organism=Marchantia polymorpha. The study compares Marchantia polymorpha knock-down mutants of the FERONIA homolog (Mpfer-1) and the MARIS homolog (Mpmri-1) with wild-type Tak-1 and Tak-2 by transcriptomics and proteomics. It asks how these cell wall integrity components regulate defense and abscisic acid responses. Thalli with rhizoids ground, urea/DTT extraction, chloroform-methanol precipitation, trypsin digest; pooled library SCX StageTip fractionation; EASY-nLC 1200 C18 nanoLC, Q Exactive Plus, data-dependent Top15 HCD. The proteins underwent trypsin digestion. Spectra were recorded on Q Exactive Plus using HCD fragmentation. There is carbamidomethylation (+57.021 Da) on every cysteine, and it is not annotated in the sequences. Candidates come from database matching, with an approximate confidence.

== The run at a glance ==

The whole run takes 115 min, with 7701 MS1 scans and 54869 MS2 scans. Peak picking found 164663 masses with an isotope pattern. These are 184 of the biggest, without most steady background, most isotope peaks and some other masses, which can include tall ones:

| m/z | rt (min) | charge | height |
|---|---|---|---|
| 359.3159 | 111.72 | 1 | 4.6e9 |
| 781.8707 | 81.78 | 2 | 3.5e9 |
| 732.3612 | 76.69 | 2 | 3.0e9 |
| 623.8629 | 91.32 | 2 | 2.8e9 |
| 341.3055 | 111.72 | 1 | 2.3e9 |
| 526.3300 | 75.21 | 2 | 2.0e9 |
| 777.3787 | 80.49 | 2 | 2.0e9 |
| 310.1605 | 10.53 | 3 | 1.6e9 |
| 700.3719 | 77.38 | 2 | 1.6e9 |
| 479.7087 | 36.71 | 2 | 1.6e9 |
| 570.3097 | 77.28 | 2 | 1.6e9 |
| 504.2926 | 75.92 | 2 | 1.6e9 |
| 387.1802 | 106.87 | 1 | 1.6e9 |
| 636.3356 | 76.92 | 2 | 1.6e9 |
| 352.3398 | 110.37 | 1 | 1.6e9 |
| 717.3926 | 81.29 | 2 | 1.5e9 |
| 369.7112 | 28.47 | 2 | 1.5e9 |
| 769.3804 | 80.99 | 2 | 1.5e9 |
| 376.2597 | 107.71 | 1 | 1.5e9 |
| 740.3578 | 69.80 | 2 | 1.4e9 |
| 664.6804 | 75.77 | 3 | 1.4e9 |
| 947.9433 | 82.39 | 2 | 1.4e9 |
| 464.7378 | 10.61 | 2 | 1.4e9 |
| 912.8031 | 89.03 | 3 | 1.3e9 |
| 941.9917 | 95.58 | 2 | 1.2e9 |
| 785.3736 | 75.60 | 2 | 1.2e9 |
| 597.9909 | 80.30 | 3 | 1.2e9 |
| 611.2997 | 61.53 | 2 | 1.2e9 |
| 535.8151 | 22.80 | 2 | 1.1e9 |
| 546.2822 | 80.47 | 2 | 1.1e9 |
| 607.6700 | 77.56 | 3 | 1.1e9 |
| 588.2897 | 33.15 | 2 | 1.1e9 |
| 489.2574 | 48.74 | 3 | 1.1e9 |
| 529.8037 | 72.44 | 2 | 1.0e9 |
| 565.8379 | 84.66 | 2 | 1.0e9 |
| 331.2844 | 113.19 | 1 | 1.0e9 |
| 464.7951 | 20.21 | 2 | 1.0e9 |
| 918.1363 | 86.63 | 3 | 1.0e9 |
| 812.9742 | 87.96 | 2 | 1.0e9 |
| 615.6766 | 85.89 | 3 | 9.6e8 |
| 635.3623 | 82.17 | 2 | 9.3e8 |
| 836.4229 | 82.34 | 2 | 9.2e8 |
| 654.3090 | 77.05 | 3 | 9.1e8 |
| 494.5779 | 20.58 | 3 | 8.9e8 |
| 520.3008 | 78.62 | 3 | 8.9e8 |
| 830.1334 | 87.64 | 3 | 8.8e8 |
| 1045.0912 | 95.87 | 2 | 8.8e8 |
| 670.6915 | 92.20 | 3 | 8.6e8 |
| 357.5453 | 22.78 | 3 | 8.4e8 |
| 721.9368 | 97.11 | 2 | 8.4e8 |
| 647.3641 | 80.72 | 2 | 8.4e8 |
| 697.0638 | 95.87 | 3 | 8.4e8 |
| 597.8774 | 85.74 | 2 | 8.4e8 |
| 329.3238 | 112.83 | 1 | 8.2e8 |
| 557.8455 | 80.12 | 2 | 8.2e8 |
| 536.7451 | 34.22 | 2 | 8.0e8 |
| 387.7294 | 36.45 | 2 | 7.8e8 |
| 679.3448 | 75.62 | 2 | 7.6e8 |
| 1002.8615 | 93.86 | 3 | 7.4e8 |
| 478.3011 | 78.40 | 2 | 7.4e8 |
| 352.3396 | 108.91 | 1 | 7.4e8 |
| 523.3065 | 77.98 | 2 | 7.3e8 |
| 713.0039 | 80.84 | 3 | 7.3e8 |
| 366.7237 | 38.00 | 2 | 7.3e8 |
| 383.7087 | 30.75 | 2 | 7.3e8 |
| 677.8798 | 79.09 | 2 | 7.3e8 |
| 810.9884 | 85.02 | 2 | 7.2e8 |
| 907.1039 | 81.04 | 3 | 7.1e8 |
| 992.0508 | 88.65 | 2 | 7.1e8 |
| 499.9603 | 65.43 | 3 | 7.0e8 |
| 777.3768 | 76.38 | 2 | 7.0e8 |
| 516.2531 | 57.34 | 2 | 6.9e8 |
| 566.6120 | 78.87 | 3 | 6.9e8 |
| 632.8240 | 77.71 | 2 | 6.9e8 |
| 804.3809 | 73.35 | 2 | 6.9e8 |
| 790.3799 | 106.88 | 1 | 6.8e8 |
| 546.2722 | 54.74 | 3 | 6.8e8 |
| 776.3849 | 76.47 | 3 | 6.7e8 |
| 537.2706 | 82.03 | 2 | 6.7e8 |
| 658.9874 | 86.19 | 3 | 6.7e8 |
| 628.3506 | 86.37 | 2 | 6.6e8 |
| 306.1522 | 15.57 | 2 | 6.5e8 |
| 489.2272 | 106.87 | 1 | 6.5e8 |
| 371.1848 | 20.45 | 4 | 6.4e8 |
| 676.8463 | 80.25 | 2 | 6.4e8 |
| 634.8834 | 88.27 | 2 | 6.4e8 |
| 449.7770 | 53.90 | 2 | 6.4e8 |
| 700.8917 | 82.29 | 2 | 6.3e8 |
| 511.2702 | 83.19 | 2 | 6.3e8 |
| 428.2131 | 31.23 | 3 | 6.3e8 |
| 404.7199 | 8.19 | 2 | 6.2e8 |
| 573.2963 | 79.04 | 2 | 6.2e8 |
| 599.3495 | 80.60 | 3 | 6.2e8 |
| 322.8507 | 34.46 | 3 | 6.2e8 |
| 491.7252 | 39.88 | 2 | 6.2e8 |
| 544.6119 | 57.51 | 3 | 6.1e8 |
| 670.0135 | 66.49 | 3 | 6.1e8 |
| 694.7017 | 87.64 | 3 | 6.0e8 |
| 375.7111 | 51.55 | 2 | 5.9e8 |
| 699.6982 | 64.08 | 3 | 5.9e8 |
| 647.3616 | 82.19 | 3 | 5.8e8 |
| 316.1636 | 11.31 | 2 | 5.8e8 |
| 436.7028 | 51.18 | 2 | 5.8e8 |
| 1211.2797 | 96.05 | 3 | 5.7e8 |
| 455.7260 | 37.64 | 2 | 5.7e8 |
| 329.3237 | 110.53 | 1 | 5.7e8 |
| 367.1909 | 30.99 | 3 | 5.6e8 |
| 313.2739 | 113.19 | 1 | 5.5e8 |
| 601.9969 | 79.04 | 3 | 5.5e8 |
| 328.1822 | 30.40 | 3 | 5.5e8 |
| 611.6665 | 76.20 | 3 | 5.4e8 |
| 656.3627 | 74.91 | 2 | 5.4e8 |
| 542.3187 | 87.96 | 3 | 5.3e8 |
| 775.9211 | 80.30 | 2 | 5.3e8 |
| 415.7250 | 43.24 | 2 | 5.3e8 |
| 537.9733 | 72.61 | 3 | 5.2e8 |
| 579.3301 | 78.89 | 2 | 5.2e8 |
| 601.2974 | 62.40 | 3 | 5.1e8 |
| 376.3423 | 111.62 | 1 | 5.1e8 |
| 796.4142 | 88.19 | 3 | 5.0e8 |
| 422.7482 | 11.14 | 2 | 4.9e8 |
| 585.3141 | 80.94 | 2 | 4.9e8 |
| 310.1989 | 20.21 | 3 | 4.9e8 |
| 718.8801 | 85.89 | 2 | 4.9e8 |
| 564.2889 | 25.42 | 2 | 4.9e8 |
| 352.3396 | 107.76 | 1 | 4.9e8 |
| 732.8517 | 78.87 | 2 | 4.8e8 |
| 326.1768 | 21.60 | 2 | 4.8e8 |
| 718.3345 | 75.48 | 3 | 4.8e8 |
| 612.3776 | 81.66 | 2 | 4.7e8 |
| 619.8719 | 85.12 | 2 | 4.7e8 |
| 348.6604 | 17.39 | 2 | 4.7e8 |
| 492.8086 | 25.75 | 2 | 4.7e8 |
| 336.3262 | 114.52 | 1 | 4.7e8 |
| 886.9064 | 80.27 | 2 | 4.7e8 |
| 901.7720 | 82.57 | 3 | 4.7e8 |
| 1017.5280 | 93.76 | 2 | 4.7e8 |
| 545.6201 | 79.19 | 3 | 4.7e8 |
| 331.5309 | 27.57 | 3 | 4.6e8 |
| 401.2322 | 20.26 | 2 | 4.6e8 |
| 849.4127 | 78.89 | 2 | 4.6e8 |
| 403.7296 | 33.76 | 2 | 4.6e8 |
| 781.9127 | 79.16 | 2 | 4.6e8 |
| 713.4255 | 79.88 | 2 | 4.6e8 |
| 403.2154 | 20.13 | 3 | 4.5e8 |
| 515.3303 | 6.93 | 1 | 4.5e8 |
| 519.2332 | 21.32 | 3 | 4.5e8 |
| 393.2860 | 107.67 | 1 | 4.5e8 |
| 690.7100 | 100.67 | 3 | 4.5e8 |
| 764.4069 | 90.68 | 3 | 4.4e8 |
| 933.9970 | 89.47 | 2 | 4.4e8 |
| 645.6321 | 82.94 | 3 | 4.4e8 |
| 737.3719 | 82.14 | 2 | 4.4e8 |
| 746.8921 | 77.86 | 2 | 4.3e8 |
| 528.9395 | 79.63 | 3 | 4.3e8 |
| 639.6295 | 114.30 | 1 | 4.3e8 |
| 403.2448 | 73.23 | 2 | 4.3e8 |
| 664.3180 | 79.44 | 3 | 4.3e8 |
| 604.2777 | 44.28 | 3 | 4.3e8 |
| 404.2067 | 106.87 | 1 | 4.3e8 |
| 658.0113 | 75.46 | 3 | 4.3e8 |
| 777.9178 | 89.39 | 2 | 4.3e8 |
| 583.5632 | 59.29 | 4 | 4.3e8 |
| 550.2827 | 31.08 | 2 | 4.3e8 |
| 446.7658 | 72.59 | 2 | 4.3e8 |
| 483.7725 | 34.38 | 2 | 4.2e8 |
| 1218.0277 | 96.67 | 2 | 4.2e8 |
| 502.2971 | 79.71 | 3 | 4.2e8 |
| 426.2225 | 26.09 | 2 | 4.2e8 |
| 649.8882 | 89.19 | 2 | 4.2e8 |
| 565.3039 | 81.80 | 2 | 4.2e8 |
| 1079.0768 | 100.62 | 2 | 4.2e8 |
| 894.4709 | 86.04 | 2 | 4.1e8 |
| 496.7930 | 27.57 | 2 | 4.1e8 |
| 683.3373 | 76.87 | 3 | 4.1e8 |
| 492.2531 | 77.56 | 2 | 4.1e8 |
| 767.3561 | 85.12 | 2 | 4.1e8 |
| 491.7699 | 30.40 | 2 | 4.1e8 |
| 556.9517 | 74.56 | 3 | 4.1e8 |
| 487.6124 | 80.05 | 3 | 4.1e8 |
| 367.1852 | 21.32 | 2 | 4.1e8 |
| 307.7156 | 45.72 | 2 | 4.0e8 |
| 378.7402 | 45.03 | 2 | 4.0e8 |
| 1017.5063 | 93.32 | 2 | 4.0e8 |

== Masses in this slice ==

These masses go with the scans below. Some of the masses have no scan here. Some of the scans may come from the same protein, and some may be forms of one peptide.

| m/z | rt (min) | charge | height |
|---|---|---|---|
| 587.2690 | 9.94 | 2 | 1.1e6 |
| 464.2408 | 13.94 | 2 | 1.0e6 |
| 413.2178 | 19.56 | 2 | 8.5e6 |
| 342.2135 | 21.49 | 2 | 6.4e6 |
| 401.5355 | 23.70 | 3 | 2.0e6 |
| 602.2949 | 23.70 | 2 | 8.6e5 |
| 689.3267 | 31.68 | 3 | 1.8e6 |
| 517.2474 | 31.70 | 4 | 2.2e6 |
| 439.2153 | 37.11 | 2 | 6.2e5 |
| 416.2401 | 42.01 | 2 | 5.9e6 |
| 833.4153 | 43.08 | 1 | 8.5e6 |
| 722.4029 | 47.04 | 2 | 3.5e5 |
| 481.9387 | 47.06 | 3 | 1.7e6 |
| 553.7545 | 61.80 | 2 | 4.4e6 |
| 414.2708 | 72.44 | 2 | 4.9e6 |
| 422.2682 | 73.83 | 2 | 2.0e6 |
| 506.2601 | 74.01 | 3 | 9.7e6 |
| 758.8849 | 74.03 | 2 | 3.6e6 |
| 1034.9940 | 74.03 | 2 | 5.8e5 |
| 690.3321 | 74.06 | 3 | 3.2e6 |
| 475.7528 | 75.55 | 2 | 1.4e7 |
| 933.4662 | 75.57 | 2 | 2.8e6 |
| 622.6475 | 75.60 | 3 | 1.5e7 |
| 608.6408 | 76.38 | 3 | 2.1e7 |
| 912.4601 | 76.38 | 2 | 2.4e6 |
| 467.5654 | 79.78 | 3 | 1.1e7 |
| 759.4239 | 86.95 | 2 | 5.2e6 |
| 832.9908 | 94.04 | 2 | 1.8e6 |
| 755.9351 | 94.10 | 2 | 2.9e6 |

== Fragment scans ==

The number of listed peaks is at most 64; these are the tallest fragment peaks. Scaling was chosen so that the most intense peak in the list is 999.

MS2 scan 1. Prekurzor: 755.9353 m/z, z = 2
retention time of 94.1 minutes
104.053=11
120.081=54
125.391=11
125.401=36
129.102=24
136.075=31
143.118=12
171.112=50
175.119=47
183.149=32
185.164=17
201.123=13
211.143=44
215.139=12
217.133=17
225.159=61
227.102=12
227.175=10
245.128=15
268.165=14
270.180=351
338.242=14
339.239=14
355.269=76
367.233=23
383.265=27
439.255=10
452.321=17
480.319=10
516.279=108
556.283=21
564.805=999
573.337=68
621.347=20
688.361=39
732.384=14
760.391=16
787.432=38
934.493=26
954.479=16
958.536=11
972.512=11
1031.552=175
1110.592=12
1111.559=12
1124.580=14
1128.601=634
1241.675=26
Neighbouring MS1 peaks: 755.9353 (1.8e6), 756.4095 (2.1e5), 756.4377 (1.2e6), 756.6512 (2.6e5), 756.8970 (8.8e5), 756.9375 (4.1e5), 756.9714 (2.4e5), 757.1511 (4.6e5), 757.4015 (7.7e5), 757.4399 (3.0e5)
Proposed sequence: LGVLPPFVDAVVER - 99%
Protein: Fe2OG dioxygenase domain-containing protein (Mp_5g06530, A0AAF6BFL5)
What each peak is:
564.805: y10(2+)
1128.601: y10
270.180: b3
1031.552: y9
516.279: y9(2+)
355.269: a4
573.337: y5
120.081: imm. F
171.112: b2
175.119: y1
211.143: internal-LP
688.361: y6
787.432: y7
183.149: internal-LP-CO
383.265: b4
934.493: y8
1241.675: y11
367.233: internal-GVLP
621.347: y11(2+)
452.321: a5
217.133: internal-PF-CO
245.128: internal-PF
1110.592: y10-H2O
143.118: a2
480.319: b5

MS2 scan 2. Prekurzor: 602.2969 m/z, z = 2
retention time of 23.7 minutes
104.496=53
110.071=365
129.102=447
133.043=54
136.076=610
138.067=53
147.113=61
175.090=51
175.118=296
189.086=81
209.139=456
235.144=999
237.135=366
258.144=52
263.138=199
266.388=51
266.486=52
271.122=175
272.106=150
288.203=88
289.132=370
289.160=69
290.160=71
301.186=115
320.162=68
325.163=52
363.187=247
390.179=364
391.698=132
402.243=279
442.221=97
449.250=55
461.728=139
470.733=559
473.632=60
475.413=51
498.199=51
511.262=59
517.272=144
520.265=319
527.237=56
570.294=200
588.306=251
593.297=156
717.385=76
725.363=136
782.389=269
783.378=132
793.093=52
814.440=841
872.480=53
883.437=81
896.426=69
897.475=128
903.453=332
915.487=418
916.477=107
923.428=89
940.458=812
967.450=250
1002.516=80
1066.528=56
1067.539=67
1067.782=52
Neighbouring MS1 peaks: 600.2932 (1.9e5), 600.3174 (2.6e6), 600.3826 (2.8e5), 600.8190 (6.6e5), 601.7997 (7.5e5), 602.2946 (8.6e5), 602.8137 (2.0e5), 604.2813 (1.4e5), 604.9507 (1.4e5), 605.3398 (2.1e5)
Proposed sequence: YVGTGHADLNR picked at isotope +1 - 90%
Protein: Splicing factor subunit (AXG93_3818s1170, A0A176VGS0)
What each peak is:
235.144: a2
940.458: y9
136.076: imm. Y
470.733: y9(2+)
110.071: imm. H
520.265: y10(2+)
175.118: y1
402.243: y3
782.389: y7
588.306: y5
363.187: y6(2+)
570.294: y5-H2O
263.138: b2
517.272: y4
461.728: y9-H2O(2+)
725.363: y6
391.698: y7(2+)
442.221: y8(2+)
923.428: y9-NH3
883.437: y8
896.426: b9-H2O
289.160: y2
320.162: b3
511.262: y10-H2O(2+)
258.144: internal-VGT

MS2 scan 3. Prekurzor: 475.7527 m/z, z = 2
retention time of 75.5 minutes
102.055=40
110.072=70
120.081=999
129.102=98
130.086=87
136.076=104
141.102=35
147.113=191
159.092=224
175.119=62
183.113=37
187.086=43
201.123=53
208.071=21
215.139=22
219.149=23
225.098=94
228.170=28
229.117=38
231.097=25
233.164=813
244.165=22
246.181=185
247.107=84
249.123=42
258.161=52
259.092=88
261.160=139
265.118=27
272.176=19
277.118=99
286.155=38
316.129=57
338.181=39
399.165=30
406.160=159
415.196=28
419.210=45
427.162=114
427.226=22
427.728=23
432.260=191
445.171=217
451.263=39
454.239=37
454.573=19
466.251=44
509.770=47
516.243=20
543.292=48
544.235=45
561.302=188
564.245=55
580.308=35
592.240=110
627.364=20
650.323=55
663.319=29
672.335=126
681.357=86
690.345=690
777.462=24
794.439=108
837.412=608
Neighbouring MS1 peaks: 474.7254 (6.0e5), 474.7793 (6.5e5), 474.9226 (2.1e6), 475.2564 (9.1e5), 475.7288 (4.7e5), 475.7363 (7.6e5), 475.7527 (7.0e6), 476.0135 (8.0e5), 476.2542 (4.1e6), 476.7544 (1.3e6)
Proposed sequence: LFEEWVK - 99%
Protein: Pentatricopeptide repeat-containing protein-mitochondrial domain-containing protein (Mp_1g25580, A0AAF6AU79)
What each peak is:
120.081: imm. F
233.164: a2
690.345: y5
837.412: y6
159.092: imm. W
445.171: internal-EEW
147.113: y1
432.260: y3
561.302: y4
246.181: y2
406.160: internal-FEE
261.160: b2
672.335: y5-H2O
427.162: internal-EEW-H2O
592.240: internal-FEEW
277.118: internal-FE
129.102: y1-H2O
259.092: internal-EE
130.086: y1-NH3
316.129: internal-EW
258.161: internal-WV-CO
543.292: y4-H2O
544.235: internal-EEWV
419.210: y6(2+)
249.123: internal-FE-CO
102.055: imm. E
286.155: internal-WV
228.170: y2-H2O
415.196: internal-EWV
231.097: internal-EE-CO

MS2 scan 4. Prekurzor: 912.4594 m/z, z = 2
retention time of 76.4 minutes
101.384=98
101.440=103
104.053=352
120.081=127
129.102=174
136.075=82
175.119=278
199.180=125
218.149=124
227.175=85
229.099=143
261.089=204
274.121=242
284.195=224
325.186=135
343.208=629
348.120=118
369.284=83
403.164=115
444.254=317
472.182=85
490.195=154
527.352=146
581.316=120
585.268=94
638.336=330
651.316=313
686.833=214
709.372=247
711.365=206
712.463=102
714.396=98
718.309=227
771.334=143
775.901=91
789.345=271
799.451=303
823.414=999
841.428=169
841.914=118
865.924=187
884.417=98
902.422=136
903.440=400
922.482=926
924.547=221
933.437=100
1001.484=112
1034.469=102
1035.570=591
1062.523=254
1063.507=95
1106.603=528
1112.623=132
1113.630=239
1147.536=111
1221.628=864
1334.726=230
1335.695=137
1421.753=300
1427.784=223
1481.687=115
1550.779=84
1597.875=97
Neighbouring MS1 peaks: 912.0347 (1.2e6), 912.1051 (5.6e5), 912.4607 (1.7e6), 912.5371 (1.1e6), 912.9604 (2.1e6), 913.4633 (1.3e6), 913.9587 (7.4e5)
Proposed sequence: AAMESLDALVNAGHTPAR - 99%
Protein: Pentatricopeptide repeat-containing protein-mitochondrial domain-containing protein (Mp_1g25580, A0AAF6AU79)
What each peak is:
823.414: y8
922.482: y9
1221.628: y12
343.208: y3
1035.570: y10
1106.603: y11
903.440: precursor-H2O(2+)
104.053: imm. M
638.336: y6
444.254: y4
1421.753: y14
175.119: y1
789.345: b8
709.372: y7
274.121: b3
1334.726: y13
718.309: b7
711.365: y14(2+)
261.089: internal-ME
841.428: y16(2+)
490.195: b5
771.334: b8-H2O
902.422: b9
581.316: y5
348.120: internal-MES
403.164: b4
1481.687: b15
1001.484: b10
884.417: b9-H2O
585.268: b6-H2O
775.901: y15(2+)
472.182: b5-H2O
1550.779: y15
Another precursor seems to contribute: IIGLGGSISTPDGKPLVAK [z=2] - y2 218.149, b2 227.175, b3 284.195, y5 527.352, y9 924.547, y11 1112.623

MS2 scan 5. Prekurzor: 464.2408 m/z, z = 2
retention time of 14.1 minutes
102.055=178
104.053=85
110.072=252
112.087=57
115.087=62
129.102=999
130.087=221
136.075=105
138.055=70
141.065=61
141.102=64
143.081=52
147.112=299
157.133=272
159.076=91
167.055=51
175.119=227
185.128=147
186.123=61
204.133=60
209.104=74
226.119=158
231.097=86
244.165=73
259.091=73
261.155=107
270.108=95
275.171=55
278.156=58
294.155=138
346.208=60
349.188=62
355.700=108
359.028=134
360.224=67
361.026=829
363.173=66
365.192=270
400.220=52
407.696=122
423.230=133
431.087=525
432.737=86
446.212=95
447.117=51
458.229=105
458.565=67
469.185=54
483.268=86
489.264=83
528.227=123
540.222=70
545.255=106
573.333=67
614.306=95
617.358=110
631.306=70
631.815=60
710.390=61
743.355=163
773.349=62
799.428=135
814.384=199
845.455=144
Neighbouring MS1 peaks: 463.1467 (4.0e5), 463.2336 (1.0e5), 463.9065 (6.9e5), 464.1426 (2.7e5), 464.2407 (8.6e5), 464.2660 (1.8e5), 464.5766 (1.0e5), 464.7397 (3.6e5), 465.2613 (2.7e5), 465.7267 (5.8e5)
Proposed sequence: LAEMHAAGK - 99%
Protein: Pentatricopeptide repeat-containing protein-mitochondrial domain-containing protein (Mp_1g25580, A0AAF6AU79)
What each peak is:
129.102: y1-H2O
147.112: y1
157.133: a2
110.072: imm. H
130.087: y1-NH3
814.384: y8
102.055: imm. E
743.355: y7
185.128: b2
407.696: y8(2+)
614.306: y6
483.268: y5
104.053: imm. M
363.173: y7-H2O(2+)
186.123: y2-H2O
346.208: y4
204.133: y2
275.171: y3
469.185: internal-AEMH

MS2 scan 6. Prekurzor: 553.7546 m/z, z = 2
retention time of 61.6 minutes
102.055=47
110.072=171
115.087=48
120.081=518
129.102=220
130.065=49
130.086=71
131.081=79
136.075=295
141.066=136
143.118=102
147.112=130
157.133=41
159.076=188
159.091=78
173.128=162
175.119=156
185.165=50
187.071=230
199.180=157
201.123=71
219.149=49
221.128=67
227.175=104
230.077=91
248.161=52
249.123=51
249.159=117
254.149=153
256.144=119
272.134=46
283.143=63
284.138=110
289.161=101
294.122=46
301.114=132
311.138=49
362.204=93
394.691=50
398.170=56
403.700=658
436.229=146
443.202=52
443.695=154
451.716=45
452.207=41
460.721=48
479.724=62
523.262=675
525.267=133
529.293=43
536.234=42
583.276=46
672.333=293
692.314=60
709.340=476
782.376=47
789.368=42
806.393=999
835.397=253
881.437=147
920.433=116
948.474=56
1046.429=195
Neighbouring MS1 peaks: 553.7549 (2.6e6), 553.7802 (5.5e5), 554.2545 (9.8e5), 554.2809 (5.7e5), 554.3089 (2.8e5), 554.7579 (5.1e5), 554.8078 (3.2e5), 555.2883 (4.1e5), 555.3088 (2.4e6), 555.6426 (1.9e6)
Proposed sequence: ADNPWSFNR - 99%
Protein: GOLD domain-containing protein (AXG93_3698s1070, A0A176VYY7)
What each peak is:
806.393: y6
523.262: y4
403.700: y6(2+)
120.081: imm. F
709.340: y5
187.071: b2
159.076: a2
175.119: y1
436.229: y3
301.114: b3
256.144: internal-PW-CO
920.433: y7
284.138: internal-PW
289.161: y2
230.077: internal-DN
159.091: imm. W
692.314: y5-NH3
398.170: b4
394.691: y6-H2O(2+)
460.721: y7(2+)
272.134: y2-NH3
451.716: y7-H2O(2+)
789.368: y6-NH3
452.207: y7-NH3(2+)
Another precursor seems to contribute: ASLYFYNTK [z=2] - y1 147.112, y2 248.161, y3 362.204, y4 525.267, y5 672.333, y6 835.397

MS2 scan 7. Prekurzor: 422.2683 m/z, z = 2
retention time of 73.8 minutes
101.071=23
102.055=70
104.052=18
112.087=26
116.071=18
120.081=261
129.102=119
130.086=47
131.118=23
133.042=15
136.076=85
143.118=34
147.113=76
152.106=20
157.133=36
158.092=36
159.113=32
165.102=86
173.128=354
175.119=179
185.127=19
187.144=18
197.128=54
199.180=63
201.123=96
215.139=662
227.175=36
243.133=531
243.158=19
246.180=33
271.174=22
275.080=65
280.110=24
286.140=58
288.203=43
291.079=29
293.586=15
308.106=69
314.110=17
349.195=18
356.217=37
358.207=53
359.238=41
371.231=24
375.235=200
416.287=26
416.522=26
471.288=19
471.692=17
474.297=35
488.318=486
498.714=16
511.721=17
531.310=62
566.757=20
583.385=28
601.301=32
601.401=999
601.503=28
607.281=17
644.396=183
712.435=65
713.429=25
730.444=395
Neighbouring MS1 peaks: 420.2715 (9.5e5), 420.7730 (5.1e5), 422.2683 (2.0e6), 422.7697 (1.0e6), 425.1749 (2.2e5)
Proposed sequence: LEILSIR - 99%
Protein: Uncharacterized protein (Mp_1g28650, A0AAF6AVB0)
What each peak is:
601.401: y5
215.139: a2
243.133: b2
488.318: y4
730.444: y6
173.128: internal-LS-CO
375.235: y3
175.119: y1
201.123: internal-LS
102.055: imm. E
712.435: y6-H2O
199.180: internal-IL-CO
358.207: y3-NH3
288.203: y2
356.217: b3
158.092: y1-NH3
227.175: internal-IL
112.087: imm. R-NH3
271.174: y2-NH3
471.288: y4-NH3

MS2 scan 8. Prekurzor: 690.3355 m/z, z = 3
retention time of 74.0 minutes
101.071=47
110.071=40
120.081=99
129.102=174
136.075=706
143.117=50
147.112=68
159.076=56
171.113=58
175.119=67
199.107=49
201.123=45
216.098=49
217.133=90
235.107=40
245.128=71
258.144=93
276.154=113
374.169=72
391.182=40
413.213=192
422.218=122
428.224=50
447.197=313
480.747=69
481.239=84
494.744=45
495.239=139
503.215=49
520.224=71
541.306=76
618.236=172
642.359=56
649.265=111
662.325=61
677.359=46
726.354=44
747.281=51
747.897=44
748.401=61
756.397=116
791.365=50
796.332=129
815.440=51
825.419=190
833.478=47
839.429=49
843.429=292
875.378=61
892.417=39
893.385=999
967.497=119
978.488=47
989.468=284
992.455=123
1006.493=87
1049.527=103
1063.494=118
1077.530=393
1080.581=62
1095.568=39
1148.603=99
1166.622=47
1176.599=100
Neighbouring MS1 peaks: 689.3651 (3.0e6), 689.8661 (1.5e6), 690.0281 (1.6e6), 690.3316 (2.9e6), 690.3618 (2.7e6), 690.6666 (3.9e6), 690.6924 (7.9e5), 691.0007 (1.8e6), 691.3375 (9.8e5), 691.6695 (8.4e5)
Proposed sequence: GRVDITNSYAVPFEEDEK - 99%
Protein: MPN domain-containing protein (AXG93_2930s1010, A0A176VQB3)
What each peak is:
893.385: y7
136.075: imm. Y
1077.530: b10
447.197: y7(2+)
843.429: b8
989.468: b9-NH3
413.213: b8-H2O(2+)
825.419: b8-H2O
129.102: y1-H2O
618.236: internal-PFEED
495.239: b9-NH3(2+)
796.332: y6
992.455: y8
422.218: b8(2+)
1063.494: y9
756.397: b7
276.154: y2
649.265: y5
1176.599: b11
1148.603: a11
120.081: imm. F
258.144: y2-H2O
217.133: internal-PF-CO
1006.493: b9
541.306: b5
374.169: internal-PFE
245.128: internal-PF
520.224: y4
147.112: y1
875.378: y7-H2O
171.113: internal-AV
642.359: b6
747.281: internal-PFEEDE
815.440: a8
143.117: internal-AV-CO
428.224: b4
503.215: internal-PFEE
216.098: internal-TN
494.744: b9-H2O(2+)
235.107: internal-YA
391.182: y3

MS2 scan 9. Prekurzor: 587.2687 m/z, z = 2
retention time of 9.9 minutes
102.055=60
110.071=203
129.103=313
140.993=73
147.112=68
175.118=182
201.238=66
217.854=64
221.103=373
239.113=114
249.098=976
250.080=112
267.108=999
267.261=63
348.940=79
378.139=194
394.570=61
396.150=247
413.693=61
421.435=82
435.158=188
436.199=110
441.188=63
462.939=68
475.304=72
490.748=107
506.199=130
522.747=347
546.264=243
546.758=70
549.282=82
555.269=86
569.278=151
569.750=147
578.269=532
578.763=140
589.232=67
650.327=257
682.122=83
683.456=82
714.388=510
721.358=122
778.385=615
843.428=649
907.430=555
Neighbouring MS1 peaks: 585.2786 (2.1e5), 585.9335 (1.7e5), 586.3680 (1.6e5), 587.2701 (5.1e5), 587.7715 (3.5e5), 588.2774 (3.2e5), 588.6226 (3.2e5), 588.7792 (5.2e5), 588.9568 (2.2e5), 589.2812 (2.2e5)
Proposed sequence: EHEGATIM(+15.99)NR - 99%
Protein: Tropinone reductase-like 3 (Mp_5g06500, A0AAF6BFL1)
What each peak is:
267.108: b2
249.098: b2-H2O
843.428: y8-CH4SO
778.385: y7
907.430: y8
714.388: y7-CH4SO
522.747: y9(2+)
650.327: y5
396.150: b3
110.071: imm. H
378.139: b3-H2O
435.158: b4-H2O
175.118: y1
506.199: b5-H2O
721.358: y6
239.113: a2
436.199: y3
490.748: y9-CH4SO(2+)
555.269: precursor-CH4SO(2+)
549.282: y4
102.055: a1

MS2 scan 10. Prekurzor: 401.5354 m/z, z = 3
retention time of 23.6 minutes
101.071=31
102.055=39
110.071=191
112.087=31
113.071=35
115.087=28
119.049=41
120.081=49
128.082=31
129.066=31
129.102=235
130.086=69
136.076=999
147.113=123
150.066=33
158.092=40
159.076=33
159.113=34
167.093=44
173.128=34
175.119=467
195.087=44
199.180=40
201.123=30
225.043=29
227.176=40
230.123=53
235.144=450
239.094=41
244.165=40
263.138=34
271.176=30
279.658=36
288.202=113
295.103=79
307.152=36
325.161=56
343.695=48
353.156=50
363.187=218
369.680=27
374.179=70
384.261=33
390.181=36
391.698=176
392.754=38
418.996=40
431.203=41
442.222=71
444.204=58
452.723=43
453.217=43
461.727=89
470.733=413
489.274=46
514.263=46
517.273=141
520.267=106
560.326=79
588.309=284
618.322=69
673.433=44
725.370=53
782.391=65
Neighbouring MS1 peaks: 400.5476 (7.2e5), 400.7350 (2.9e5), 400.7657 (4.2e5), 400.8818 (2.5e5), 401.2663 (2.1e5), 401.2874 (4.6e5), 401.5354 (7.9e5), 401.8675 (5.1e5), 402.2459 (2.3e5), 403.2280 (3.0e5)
Proposed sequence: YVGTGHADLNR - 90%; YVGTGHADNLR - 5%
Protein: Splicing factor subunit (AXG93_3818s1170, A0A176VGS0)
What each peak is (best match):
136.076: imm. Y
175.119: y1
235.144: a2
470.733: y9(2+)
588.309: y5
363.187: y6(2+)
110.071: imm. H
391.698: y7(2+)
517.273: y4
520.267: y10(2+)
461.727: y9-H2O(2+)
442.222: y8(2+)
782.391: y7
725.370: y6
353.156: internal-GTGH
195.087: internal-GH
167.093: internal-GH-CO
158.092: y1-NH3
263.138: b2
159.076: internal-GT
112.087: imm. R-NH3

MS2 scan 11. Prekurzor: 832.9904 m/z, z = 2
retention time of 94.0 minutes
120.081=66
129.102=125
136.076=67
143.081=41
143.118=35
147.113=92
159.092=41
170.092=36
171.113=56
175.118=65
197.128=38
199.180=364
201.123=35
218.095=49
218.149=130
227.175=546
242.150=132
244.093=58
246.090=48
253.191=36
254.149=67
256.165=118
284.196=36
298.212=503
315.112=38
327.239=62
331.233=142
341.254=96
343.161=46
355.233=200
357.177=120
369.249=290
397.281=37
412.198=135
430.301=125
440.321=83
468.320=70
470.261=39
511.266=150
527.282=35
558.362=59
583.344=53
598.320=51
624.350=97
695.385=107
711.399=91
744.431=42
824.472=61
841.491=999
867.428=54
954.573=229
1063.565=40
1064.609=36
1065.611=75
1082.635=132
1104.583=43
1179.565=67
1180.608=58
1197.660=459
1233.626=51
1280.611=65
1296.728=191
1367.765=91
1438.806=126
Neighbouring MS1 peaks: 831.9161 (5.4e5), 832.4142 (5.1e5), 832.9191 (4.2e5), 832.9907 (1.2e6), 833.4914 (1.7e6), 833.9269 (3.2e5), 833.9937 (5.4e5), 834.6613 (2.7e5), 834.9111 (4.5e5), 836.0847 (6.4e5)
Proposed sequence: LLAAVDQLPWQVLAK - 99%
Protein: Fe2OG dioxygenase domain-containing protein (Mp_5g06530, A0AAF6BFL5)
What each peak is:
841.491: y7
227.175: b2
298.212: b3
1197.660: y10
199.180: a2
369.249: b4
954.573: y8
355.233: internal-LAAV
1296.728: y11
511.266: internal-PWQV
331.233: y3
412.198: internal-PWQ
242.150: internal-QL
1082.635: y9
218.149: y2
1438.806: y13
430.301: y4
129.102: y1-H2O
357.177: internal-DQL
256.165: internal-LAA
695.385: internal-PWQVLA
624.350: internal-PWQVL
341.254: a4
147.113: y1
711.399: b7
1367.765: y12
440.321: a5
1065.611: y9-NH3
468.320: b5
558.362: y5
244.093: internal-DQ
171.113: internal-AV
583.344: b6
343.161: internal-VDQ
744.431: y6
159.092: imm. W
143.081: internal-AA
284.196: internal-VLA
143.118: internal-AV-CO
201.123: y2-NH3

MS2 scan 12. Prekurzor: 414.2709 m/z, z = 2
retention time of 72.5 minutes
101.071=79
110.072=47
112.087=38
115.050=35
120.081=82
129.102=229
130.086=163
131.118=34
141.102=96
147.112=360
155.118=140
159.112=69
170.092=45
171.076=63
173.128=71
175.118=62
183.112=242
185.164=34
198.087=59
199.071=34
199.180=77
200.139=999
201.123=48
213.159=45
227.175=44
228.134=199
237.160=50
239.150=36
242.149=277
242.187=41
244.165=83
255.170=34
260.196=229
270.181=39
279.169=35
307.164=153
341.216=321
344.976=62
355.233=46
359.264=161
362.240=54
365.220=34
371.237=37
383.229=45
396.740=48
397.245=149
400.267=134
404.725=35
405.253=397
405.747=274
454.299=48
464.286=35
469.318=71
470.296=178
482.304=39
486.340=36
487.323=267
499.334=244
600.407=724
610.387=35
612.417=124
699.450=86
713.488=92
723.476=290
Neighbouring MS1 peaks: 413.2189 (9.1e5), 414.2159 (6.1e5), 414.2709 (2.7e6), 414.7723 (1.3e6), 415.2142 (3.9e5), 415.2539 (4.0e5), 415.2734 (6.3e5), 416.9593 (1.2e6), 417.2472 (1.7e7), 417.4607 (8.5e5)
Proposed sequence: NLLQVLK - 99%
Protein: Pentatricopeptide repeat-containing protein-mitochondrial domain-containing protein (Mp_1g25580, A0AAF6AU79)
What each peak is:
200.139: a2
600.407: y5
147.112: y1
341.216: b3
242.149: internal-LQ
487.323: y4
129.102: y1-H2O
260.196: y2
228.134: b2
470.296: y4-NH3
130.086: y1-NH3
359.264: y3
713.488: y6
244.165: y4(2+)
101.071: imm. Q
199.180: internal-LL-CO
454.299: internal-LLQV
355.233: internal-LLQ
213.159: internal-VL
227.175: internal-LL
242.187: y2-H2O
185.164: internal-VL-CO

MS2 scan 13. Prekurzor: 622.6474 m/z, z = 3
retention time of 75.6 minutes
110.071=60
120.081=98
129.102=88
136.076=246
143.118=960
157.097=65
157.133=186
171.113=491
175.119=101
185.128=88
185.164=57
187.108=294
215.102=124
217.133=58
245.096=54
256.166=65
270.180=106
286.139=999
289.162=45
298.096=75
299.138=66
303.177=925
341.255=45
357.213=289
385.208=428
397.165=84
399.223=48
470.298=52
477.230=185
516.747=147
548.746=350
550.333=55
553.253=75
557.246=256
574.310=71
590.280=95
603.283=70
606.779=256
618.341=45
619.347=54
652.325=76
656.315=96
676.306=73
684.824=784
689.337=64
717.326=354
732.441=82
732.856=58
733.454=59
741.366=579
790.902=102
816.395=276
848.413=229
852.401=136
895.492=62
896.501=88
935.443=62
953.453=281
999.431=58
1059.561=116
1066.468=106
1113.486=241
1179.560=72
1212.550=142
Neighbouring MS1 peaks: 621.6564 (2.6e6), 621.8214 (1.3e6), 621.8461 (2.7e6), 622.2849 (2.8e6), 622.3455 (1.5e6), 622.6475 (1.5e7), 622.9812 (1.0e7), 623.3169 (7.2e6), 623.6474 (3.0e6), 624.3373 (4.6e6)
Proposed sequence: GIDVIGVVCHVNNADQR - 99%
Protein: Tropinone reductase-like 3 (Mp_5g06500, A0AAF6BFL1)
What each peak is:
286.139: b3
143.118: a2
303.177: y2
684.824: y12(2+)
741.366: y13(2+)
171.113: b2
385.208: b4
717.326: y6
187.108: internal-DV-CO
357.213: a4
953.453: y8
816.395: y7
606.779: y10(2+)
557.246: y9(2+)
1113.486: y9
848.413: y15(2+)
477.230: y8(2+)
1212.550: y10
215.102: internal-DV
270.180: internal-VIG
790.902: y14(2+)
175.119: y1
656.315: y11(2+)
129.102: internal-GV-CO
397.165: internal-VCH
298.096: internal-CH
676.306: y12-NH3(2+)
603.283: y5
256.166: internal-GVV
157.097: internal-GV
935.443: y8-H2O
110.071: imm. H
732.856: y13-NH3(2+)

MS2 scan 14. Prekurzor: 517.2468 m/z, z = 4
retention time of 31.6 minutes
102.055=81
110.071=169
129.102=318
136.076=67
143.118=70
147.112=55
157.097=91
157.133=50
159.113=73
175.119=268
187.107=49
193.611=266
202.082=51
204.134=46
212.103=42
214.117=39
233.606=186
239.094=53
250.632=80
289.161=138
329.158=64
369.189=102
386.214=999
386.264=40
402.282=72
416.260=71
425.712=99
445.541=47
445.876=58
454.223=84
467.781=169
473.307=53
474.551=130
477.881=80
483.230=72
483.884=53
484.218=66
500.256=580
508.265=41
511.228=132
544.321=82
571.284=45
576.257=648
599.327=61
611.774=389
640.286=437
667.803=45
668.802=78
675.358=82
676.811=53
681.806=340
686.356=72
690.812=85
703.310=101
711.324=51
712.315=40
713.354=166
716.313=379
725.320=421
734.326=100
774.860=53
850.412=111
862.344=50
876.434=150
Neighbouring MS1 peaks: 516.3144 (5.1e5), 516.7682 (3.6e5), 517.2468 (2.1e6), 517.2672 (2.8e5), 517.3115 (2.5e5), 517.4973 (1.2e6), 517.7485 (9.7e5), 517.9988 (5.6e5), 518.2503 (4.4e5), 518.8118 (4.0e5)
Proposed sequence: RGDLEAAHGEDAGTSVNPGGR - 99%
Protein: GOLD domain-containing protein (AXG93_3698s1070, A0A176VYY7)
What each peak is:
386.214: y4
576.257: b11(2+)
500.256: y5
640.286: b13(2+)
725.320: b15-H2O(2+)
611.774: b12(2+)
681.806: b14-H2O(2+)
175.119: y1
193.611: y4(2+)
110.071: imm. H
713.354: b7
289.161: y3
850.412: b8
369.189: y4-NH3
734.326: b15(2+)
425.712: b8(2+)
690.812: b14(2+)
454.223: b9(2+)
102.055: imm. E
250.632: y5(2+)
668.802: y14-NH3(2+)
159.113: internal-SV-CO
686.356: y7
483.230: y5-NH3
329.158: b3
599.327: y6
774.860: b16-H2O(2+)
187.107: internal-SV
571.284: b5
212.103: internal-NP
214.117: internal-VN

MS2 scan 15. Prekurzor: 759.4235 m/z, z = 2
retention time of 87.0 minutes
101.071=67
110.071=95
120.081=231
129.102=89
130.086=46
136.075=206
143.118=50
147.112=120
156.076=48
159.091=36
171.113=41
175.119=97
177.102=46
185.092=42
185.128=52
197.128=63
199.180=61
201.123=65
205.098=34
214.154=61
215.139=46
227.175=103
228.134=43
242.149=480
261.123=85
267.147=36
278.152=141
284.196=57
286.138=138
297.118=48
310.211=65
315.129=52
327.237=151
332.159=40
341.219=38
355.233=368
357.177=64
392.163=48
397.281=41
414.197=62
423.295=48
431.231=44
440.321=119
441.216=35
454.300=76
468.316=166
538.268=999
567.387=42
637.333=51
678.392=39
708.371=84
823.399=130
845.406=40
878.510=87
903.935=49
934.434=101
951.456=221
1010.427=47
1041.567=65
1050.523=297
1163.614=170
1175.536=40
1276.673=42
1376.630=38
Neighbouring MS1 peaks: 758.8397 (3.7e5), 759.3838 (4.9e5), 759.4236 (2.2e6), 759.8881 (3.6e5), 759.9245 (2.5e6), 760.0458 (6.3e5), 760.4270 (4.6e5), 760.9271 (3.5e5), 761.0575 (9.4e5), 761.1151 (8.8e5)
Proposed sequence: AGILLVQDAVPYMK - 99%
Protein: Tropinone reductase-like 3 (Mp_5g06500, A0AAF6BFL1)
What each peak is:
538.268: y4
242.149: b3
355.233: b4
1050.523: y9
951.456: y8
136.075: imm. Y
1163.614: y10
468.316: b5
327.237: a4
278.152: y2
286.138: internal-DAV
823.399: y7
147.112: y1
440.321: a5
227.175: internal-IL
934.434: y8-NH3
129.102: y1-H2O
261.123: y2-NH3
708.371: y6
454.300: internal-LLVQ
101.071: a2
197.128: internal-VP
414.197: internal-VQDA
214.154: a3
199.180: internal-IL-CO
284.196: internal-GIL
637.333: y5
143.118: internal-GI-CO
392.163: internal-PYM
130.086: y1-NH3
228.134: internal-VQ
567.387: b6
171.113: internal-GI
397.281: internal-GILL
341.219: internal-LVQ
441.216: y3
Another precursor seems to contribute: EANYYTVLFGVSR [z=2] - y1 175.119, b3 315.129, y6 678.392, y8 878.510, y9 1041.567

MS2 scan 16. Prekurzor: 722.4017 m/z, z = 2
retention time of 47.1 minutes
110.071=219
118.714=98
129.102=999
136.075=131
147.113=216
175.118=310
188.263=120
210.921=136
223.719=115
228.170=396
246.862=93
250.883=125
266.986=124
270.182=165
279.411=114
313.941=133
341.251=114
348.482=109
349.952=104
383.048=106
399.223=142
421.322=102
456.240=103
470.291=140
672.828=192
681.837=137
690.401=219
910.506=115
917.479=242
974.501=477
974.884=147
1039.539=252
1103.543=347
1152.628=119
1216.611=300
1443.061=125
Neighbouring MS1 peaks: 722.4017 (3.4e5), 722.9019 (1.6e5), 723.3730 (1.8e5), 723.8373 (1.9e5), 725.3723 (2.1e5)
Proposed sequence: VKIEGPAAGVM(+15.99)TVR - 90%
Protein: NIF system FeS cluster assembly NifU C-terminal domain-containing protein (Mp_1g13370, A0AAF6APQ0)
What each peak is:
974.501: y10
228.170: b2
1103.543: y11
175.118: y1
1216.611: y12
1039.539: y11-CH4SO
917.479: y9
690.401: precursor-CH4SO(2+)
470.291: b4
1152.628: y12-CH4SO
910.506: y10-CH4SO
341.251: b3

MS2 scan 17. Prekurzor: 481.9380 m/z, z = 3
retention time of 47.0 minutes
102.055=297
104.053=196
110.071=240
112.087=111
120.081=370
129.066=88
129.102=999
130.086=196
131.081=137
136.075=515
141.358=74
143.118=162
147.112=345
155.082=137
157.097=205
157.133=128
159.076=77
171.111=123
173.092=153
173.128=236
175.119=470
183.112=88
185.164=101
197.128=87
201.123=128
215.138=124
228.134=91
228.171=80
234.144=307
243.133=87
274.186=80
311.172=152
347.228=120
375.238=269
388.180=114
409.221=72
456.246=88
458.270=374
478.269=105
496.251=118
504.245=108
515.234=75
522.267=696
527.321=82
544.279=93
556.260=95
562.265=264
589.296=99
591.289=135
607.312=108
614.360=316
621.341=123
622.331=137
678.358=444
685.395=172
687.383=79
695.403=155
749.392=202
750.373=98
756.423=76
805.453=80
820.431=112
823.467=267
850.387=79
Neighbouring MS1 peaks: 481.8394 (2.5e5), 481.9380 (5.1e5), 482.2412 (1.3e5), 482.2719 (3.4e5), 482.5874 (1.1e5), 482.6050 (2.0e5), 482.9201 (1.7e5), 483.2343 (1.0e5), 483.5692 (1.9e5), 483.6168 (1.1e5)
Proposed sequence: VKIEGPAAGVM(+15.99)TVR - 98%
Protein: NIF system FeS cluster assembly NifU C-terminal domain-containing protein (Mp_1g13370, A0AAF6APQ0)
What each peak is:
522.267: y4
175.119: y1
678.358: y6
458.270: y4-CH4SO
614.360: y6-CH4SO
102.055: imm. E
375.238: y3
823.467: b9
749.392: y7
104.053: imm. M
685.395: y7-CH4SO
695.403: b7
311.172: y5(2+)
621.341: y5
820.431: y8
112.087: imm. R-NH3
228.134: internal-AGV
527.321: b5
228.171: b2
274.186: y2
805.453: b9-H2O

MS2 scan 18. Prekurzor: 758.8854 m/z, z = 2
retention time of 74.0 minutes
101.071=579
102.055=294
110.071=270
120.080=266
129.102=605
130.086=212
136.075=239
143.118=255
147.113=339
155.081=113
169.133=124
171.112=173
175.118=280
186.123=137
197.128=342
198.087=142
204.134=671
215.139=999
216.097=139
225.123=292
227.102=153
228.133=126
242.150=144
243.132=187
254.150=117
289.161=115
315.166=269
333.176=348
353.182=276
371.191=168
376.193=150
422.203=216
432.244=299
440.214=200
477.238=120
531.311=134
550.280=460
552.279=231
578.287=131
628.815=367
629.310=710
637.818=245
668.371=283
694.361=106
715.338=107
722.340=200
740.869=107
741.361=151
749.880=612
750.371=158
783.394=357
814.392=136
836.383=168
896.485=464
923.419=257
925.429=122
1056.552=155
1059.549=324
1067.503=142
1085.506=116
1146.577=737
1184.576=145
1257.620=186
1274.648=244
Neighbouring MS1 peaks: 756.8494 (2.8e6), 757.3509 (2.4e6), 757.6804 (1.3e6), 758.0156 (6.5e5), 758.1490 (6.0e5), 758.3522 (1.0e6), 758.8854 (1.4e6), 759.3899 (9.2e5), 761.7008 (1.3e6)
Proposed sequence: EIQSYLDHVVEGK - 99%
Protein: MPN domain-containing protein (AXG93_2930s1010, A0A176VQB3)
What each peak is:
215.139: a2
1146.577: y10
629.310: y11-NH3(2+)
204.134: y2
749.880: precursor-H2O(2+)
129.102: y1-H2O
101.071: imm. Q
896.485: y8
628.815: y11-H2O(2+)
783.394: y7
333.176: y3
147.113: y1
1059.549: y9
432.244: y4
102.055: a1
225.123: b2-H2O
668.371: y6
353.182: b3-H2O
110.071: imm. H
315.166: y3-H2O
637.818: y11(2+)
1274.648: y11
136.075: imm. Y
130.086: y1-NH3
440.214: b4-H2O
243.132: b2
1257.620: y11-NH3
371.191: b3
750.371: precursor-NH3(2+)
242.150: internal-IQ
198.087: internal-QS-H2O
1067.503: b9-H2O
216.097: internal-QS
186.123: y2-H2O
531.311: y5
694.361: y12(2+)

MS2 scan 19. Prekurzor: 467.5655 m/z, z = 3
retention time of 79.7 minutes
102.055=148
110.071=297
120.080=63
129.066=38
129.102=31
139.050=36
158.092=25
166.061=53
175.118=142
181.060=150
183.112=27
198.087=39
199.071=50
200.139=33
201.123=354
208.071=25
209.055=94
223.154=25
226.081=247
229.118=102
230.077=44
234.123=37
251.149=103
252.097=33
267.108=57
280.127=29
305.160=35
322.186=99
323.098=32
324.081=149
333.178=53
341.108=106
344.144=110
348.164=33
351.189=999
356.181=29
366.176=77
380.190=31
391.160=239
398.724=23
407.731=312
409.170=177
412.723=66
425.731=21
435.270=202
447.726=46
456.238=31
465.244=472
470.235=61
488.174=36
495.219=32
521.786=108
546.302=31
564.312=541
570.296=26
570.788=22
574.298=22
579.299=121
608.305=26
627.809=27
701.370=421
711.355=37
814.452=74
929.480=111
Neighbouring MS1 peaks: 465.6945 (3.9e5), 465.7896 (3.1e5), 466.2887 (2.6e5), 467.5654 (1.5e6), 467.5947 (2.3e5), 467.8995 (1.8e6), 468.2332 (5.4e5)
Proposed sequence: ENDLDIHELFR - 99%
Protein: MPN domain-containing protein (AXG93_2930s1010, A0A176VQB3)
What each peak is:
351.189: y5(2+)
564.312: y4
465.244: y7(2+)
701.370: y5
201.123: internal-DL-CO
407.731: y6(2+)
110.071: imm. H
226.081: b2-H2O
435.270: y3
102.055: a1
175.118: y1
579.299: y9(2+)
929.480: y7
344.144: internal-DLD
521.786: y8(2+)
341.108: b3-H2O
251.149: internal-IH
229.118: internal-DL
322.186: y2
366.176: internal-DIH
814.452: y6
120.080: imm. F
267.108: internal-HE
230.077: internal-ND
305.160: y2-NH3
495.219: internal-DIHE
456.238: y7-H2O(2+)
546.302: y4-H2O
380.190: internal-IHE
627.809: y10-NH3(2+)
570.296: y9-H2O(2+)
223.154: internal-IH-CO
158.092: y1-NH3
398.724: y6-H2O(2+)
570.788: y9-NH3(2+)

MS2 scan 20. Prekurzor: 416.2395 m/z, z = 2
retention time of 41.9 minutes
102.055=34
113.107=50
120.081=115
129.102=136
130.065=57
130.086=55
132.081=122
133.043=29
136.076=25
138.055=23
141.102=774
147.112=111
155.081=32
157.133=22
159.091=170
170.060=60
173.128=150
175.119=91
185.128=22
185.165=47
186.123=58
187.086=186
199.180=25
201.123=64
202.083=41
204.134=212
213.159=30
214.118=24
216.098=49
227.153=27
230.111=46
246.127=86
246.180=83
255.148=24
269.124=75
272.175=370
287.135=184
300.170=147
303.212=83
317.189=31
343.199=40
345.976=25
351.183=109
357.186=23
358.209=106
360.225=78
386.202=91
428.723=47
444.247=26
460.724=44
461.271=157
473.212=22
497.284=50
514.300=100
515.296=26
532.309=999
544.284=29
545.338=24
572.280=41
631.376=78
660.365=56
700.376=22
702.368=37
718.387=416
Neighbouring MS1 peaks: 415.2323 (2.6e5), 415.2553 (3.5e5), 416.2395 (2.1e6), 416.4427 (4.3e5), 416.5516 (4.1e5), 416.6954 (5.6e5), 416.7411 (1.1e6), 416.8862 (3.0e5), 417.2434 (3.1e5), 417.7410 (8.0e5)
Proposed sequence: LWATNVK - 99%
Protein: Tropinone reductase-like 3 (Mp_5g06500, A0AAF6BFL1)
What each peak is:
532.309: y5
718.387: y6
272.175: a2
287.135: internal-ATN
159.091: imm. W
461.271: y4
300.170: b2
129.102: y1-H2O
147.112: y1
351.183: y6-NH3(2+)
514.300: y5-H2O
386.202: internal-ATNV
246.180: y2
360.225: y3
269.124: internal-ATN-H2O
186.123: internal-NV-CO
130.086: y1-NH3
216.098: internal-TN
343.199: y3-NH3
444.247: y4-NH3
214.118: internal-NV
700.376: y6-H2O
473.212: internal-WATN

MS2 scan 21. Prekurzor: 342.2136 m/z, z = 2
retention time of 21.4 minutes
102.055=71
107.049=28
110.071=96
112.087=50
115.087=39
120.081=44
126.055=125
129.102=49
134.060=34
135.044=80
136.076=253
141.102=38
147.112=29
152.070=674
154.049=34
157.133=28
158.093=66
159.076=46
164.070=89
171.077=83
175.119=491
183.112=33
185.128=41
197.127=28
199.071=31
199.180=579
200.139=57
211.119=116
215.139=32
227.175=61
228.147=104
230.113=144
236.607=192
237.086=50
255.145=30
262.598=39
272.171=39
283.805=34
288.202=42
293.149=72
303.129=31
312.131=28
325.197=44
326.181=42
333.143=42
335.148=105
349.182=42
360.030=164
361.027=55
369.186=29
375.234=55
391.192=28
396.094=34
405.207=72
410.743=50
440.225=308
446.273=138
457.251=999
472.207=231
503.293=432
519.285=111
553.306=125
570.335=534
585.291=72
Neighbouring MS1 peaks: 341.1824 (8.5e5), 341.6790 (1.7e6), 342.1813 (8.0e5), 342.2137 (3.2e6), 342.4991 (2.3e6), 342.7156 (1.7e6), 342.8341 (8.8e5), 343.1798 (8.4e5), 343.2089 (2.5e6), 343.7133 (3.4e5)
Proposed sequence: no reliable match

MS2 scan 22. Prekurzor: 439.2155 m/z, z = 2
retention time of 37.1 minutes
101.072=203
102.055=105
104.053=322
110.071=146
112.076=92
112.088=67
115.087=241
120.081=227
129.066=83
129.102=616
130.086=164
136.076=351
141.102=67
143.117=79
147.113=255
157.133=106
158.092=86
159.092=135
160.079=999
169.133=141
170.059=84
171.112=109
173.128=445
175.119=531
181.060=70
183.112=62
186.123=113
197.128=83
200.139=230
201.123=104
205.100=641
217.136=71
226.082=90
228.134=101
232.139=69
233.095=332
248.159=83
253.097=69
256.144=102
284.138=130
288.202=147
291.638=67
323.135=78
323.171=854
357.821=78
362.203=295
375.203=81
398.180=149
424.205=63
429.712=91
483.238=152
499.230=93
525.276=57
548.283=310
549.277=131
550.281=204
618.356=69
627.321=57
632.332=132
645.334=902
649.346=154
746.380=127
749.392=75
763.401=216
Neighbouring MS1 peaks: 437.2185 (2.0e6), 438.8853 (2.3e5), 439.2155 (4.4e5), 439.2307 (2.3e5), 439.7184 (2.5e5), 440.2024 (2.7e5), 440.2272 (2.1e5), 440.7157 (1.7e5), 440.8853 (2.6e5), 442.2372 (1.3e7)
Proposed sequence: MTPWNTK - 99%
Protein: Bleomycin resistance protein (Mp_5g10450, A0AAF6BGY3)
What each peak is:
645.334: y5
323.171: y5(2+)
205.100: a2
129.102: y1-H2O
233.095: b2
104.053: imm. M
548.283: y4
362.203: y3
147.113: y1
130.086: y1-NH3
398.180: internal-PWN
159.092: imm. W
746.380: y6
499.230: internal-TPWN
248.159: y2
627.321: y5-H2O

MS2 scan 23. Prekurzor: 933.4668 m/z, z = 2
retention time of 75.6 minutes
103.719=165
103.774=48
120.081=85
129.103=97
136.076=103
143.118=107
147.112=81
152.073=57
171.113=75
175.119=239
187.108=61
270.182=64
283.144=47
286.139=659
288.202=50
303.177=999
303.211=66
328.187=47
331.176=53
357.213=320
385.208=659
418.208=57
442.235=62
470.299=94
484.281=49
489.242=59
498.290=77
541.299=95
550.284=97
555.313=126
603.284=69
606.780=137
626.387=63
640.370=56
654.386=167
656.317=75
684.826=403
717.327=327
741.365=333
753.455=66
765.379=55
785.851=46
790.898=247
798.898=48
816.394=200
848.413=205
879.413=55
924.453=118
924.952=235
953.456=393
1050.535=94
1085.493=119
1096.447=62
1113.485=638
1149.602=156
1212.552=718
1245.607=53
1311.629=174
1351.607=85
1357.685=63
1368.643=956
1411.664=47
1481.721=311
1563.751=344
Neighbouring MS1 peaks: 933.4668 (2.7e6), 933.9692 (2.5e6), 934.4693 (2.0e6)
The same neutral mass as scan 13, at another charge and at about the same time. The peaks in common include that scan's y9, y10, y10(2+), y11(2+), y12(2+), y13(2+), y14(2+) and y15(2+).
Proposed sequence: GIDVIGVVCHVNNADQR - 99%
Protein: Tropinone reductase-like 3 (Mp_5g06500, A0AAF6BFL1)
What each peak is:
303.177: y2
1368.643: y12
1212.552: y10
286.139: b3
385.208: b4
1113.485: y9
684.826: y12(2+)
953.456: y8
1563.751: b15
741.365: y13(2+)
717.327: y6
357.213: a4
1481.721: y13
790.898: y14(2+)
175.119: y1
924.952: precursor-NH3(2+)
848.413: y15(2+)
816.394: y7
1311.629: y11
654.386: b7
1149.602: b11
606.780: y10(2+)
555.313: b6
924.453: precursor-H2O(2+)
143.118: a2
1050.535: b10
470.299: a5
1351.607: y12-NH3
498.290: b5
171.113: b2
656.317: y11(2+)
603.284: y5
753.455: b8
270.182: internal-VIG
626.387: a7
1096.447: y9-NH3
489.242: y4
418.208: y3
328.187: internal-IDV

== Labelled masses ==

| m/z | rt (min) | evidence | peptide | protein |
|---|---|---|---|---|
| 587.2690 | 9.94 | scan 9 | EHEGATIM(+15.99)NR | Tropinone reductase-like 3 (A0AAF6BFL1) |
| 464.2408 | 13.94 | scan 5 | LAEMHAAGK | Pentatricopeptide repeat-containing protein-mitochondrial domain-containing protein (A0AAF6AU79) |
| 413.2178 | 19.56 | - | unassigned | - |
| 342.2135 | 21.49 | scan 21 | unassigned | - |
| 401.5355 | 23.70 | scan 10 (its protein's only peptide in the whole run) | YVGTGHADLNR | Splicing factor subunit (A0A176VGS0) (rests on one peptide) |
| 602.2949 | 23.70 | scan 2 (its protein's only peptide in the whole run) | YVGTGHADLNR picked at isotope +1 | Splicing factor subunit (A0A176VGS0) (rests on one peptide) |
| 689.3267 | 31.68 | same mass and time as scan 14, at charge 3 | RGDLEAAHGEDAGTSVNPGGR | GOLD domain-containing protein (A0A176VYY7) |
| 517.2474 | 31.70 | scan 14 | RGDLEAAHGEDAGTSVNPGGR | GOLD domain-containing protein (A0A176VYY7) |
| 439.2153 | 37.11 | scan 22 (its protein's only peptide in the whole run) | MTPWNTK | Bleomycin resistance protein (A0AAF6BGY3) (rests on one peptide) |
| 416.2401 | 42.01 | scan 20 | LWATNVK | Tropinone reductase-like 3 (A0AAF6BFL1) |
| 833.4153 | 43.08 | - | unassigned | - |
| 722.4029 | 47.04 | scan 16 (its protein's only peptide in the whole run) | VKIEGPAAGVM(+15.99)TVR | NIF system FeS cluster assembly NifU C-terminal domain-containing protein (A0AAF6APQ0) (rests on one peptide) |
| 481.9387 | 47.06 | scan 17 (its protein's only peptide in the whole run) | VKIEGPAAGVM(+15.99)TVR | NIF system FeS cluster assembly NifU C-terminal domain-containing protein (A0AAF6APQ0) (rests on one peptide) |
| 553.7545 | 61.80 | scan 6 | ADNPWSFNR | GOLD domain-containing protein (A0A176VYY7) |
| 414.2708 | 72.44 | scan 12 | NLLQVLK | Pentatricopeptide repeat-containing protein-mitochondrial domain-containing protein (A0AAF6AU79) |
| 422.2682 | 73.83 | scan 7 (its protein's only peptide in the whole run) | LEILSIR | Uncharacterized protein (A0AAF6AVB0) (rests on one peptide) |
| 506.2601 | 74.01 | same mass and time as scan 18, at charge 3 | EIQSYLDHVVEGK | MPN domain-containing protein (A0A176VQB3) |
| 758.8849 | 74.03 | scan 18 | EIQSYLDHVVEGK | MPN domain-containing protein (A0A176VQB3) |
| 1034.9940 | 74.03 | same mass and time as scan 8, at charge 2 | GRVDITNSYAVPFEEDEK | MPN domain-containing protein (A0A176VQB3) |
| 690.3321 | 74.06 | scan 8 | GRVDITNSYAVPFEEDEK | MPN domain-containing protein (A0A176VQB3) |
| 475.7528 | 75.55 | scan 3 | LFEEWVK | Pentatricopeptide repeat-containing protein-mitochondrial domain-containing protein (A0AAF6AU79) |
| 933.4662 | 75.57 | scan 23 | GIDVIGVVCHVNNADQR | Tropinone reductase-like 3 (A0AAF6BFL1) |
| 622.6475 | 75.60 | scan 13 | GIDVIGVVCHVNNADQR | Tropinone reductase-like 3 (A0AAF6BFL1) |
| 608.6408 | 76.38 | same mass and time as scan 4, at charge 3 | AAMESLDALVNAGHTPAR | Pentatricopeptide repeat-containing protein-mitochondrial domain-containing protein (A0AAF6AU79) |
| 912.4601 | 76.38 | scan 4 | AAMESLDALVNAGHTPAR | Pentatricopeptide repeat-containing protein-mitochondrial domain-containing protein (A0AAF6AU79) |
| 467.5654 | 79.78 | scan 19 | ENDLDIHELFR | MPN domain-containing protein (A0A176VQB3) |
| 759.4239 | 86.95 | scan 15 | AGILLVQDAVPYMK | Tropinone reductase-like 3 (A0AAF6BFL1) |
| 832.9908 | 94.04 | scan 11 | LLAAVDQLPWQVLAK | Fe2OG dioxygenase domain-containing protein (A0AAF6BFL5) |
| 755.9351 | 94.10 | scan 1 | LGVLPPFVDAVVER | Fe2OG dioxygenase domain-containing protein (A0AAF6BFL5) |

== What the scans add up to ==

- Scans 1 and 11: 2 peptides of Fe2OG dioxygenase domain-containing protein (Mp_5g06530, A0AAF6BFL5). These scans cover residues 144-158 and 181-194 of its 763 residues.
- Scans 3, 4, 5 and 12: 4 peptides of Pentatricopeptide repeat-containing protein-mitochondrial domain-containing protein (Mp_1g25580, A0AAF6AU79). These scans cover residues 166-172, 204-210, 478-486 and 579-596 of its 644 residues.
- Scans 6 and 14: 2 peptides of GOLD domain-containing protein (AXG93_3698s1070, A0A176VYY7). These scans cover residues 56-64 and 434-454 of its 674 residues.
- Scans 8, 18 and 19: 3 peptides of MPN domain-containing protein (AXG93_2930s1010, A0A176VQB3). These scans cover residues 53-70, 110-120 and 215-227 of its 313 residues.
- Scans 9, 13, 15, 20 and 23: 4 peptides of Tropinone reductase-like 3 (Mp_5g06500, A0AAF6BFL1). These scans cover residues 60-76, 117-137 and 210-219 of its 256 residues.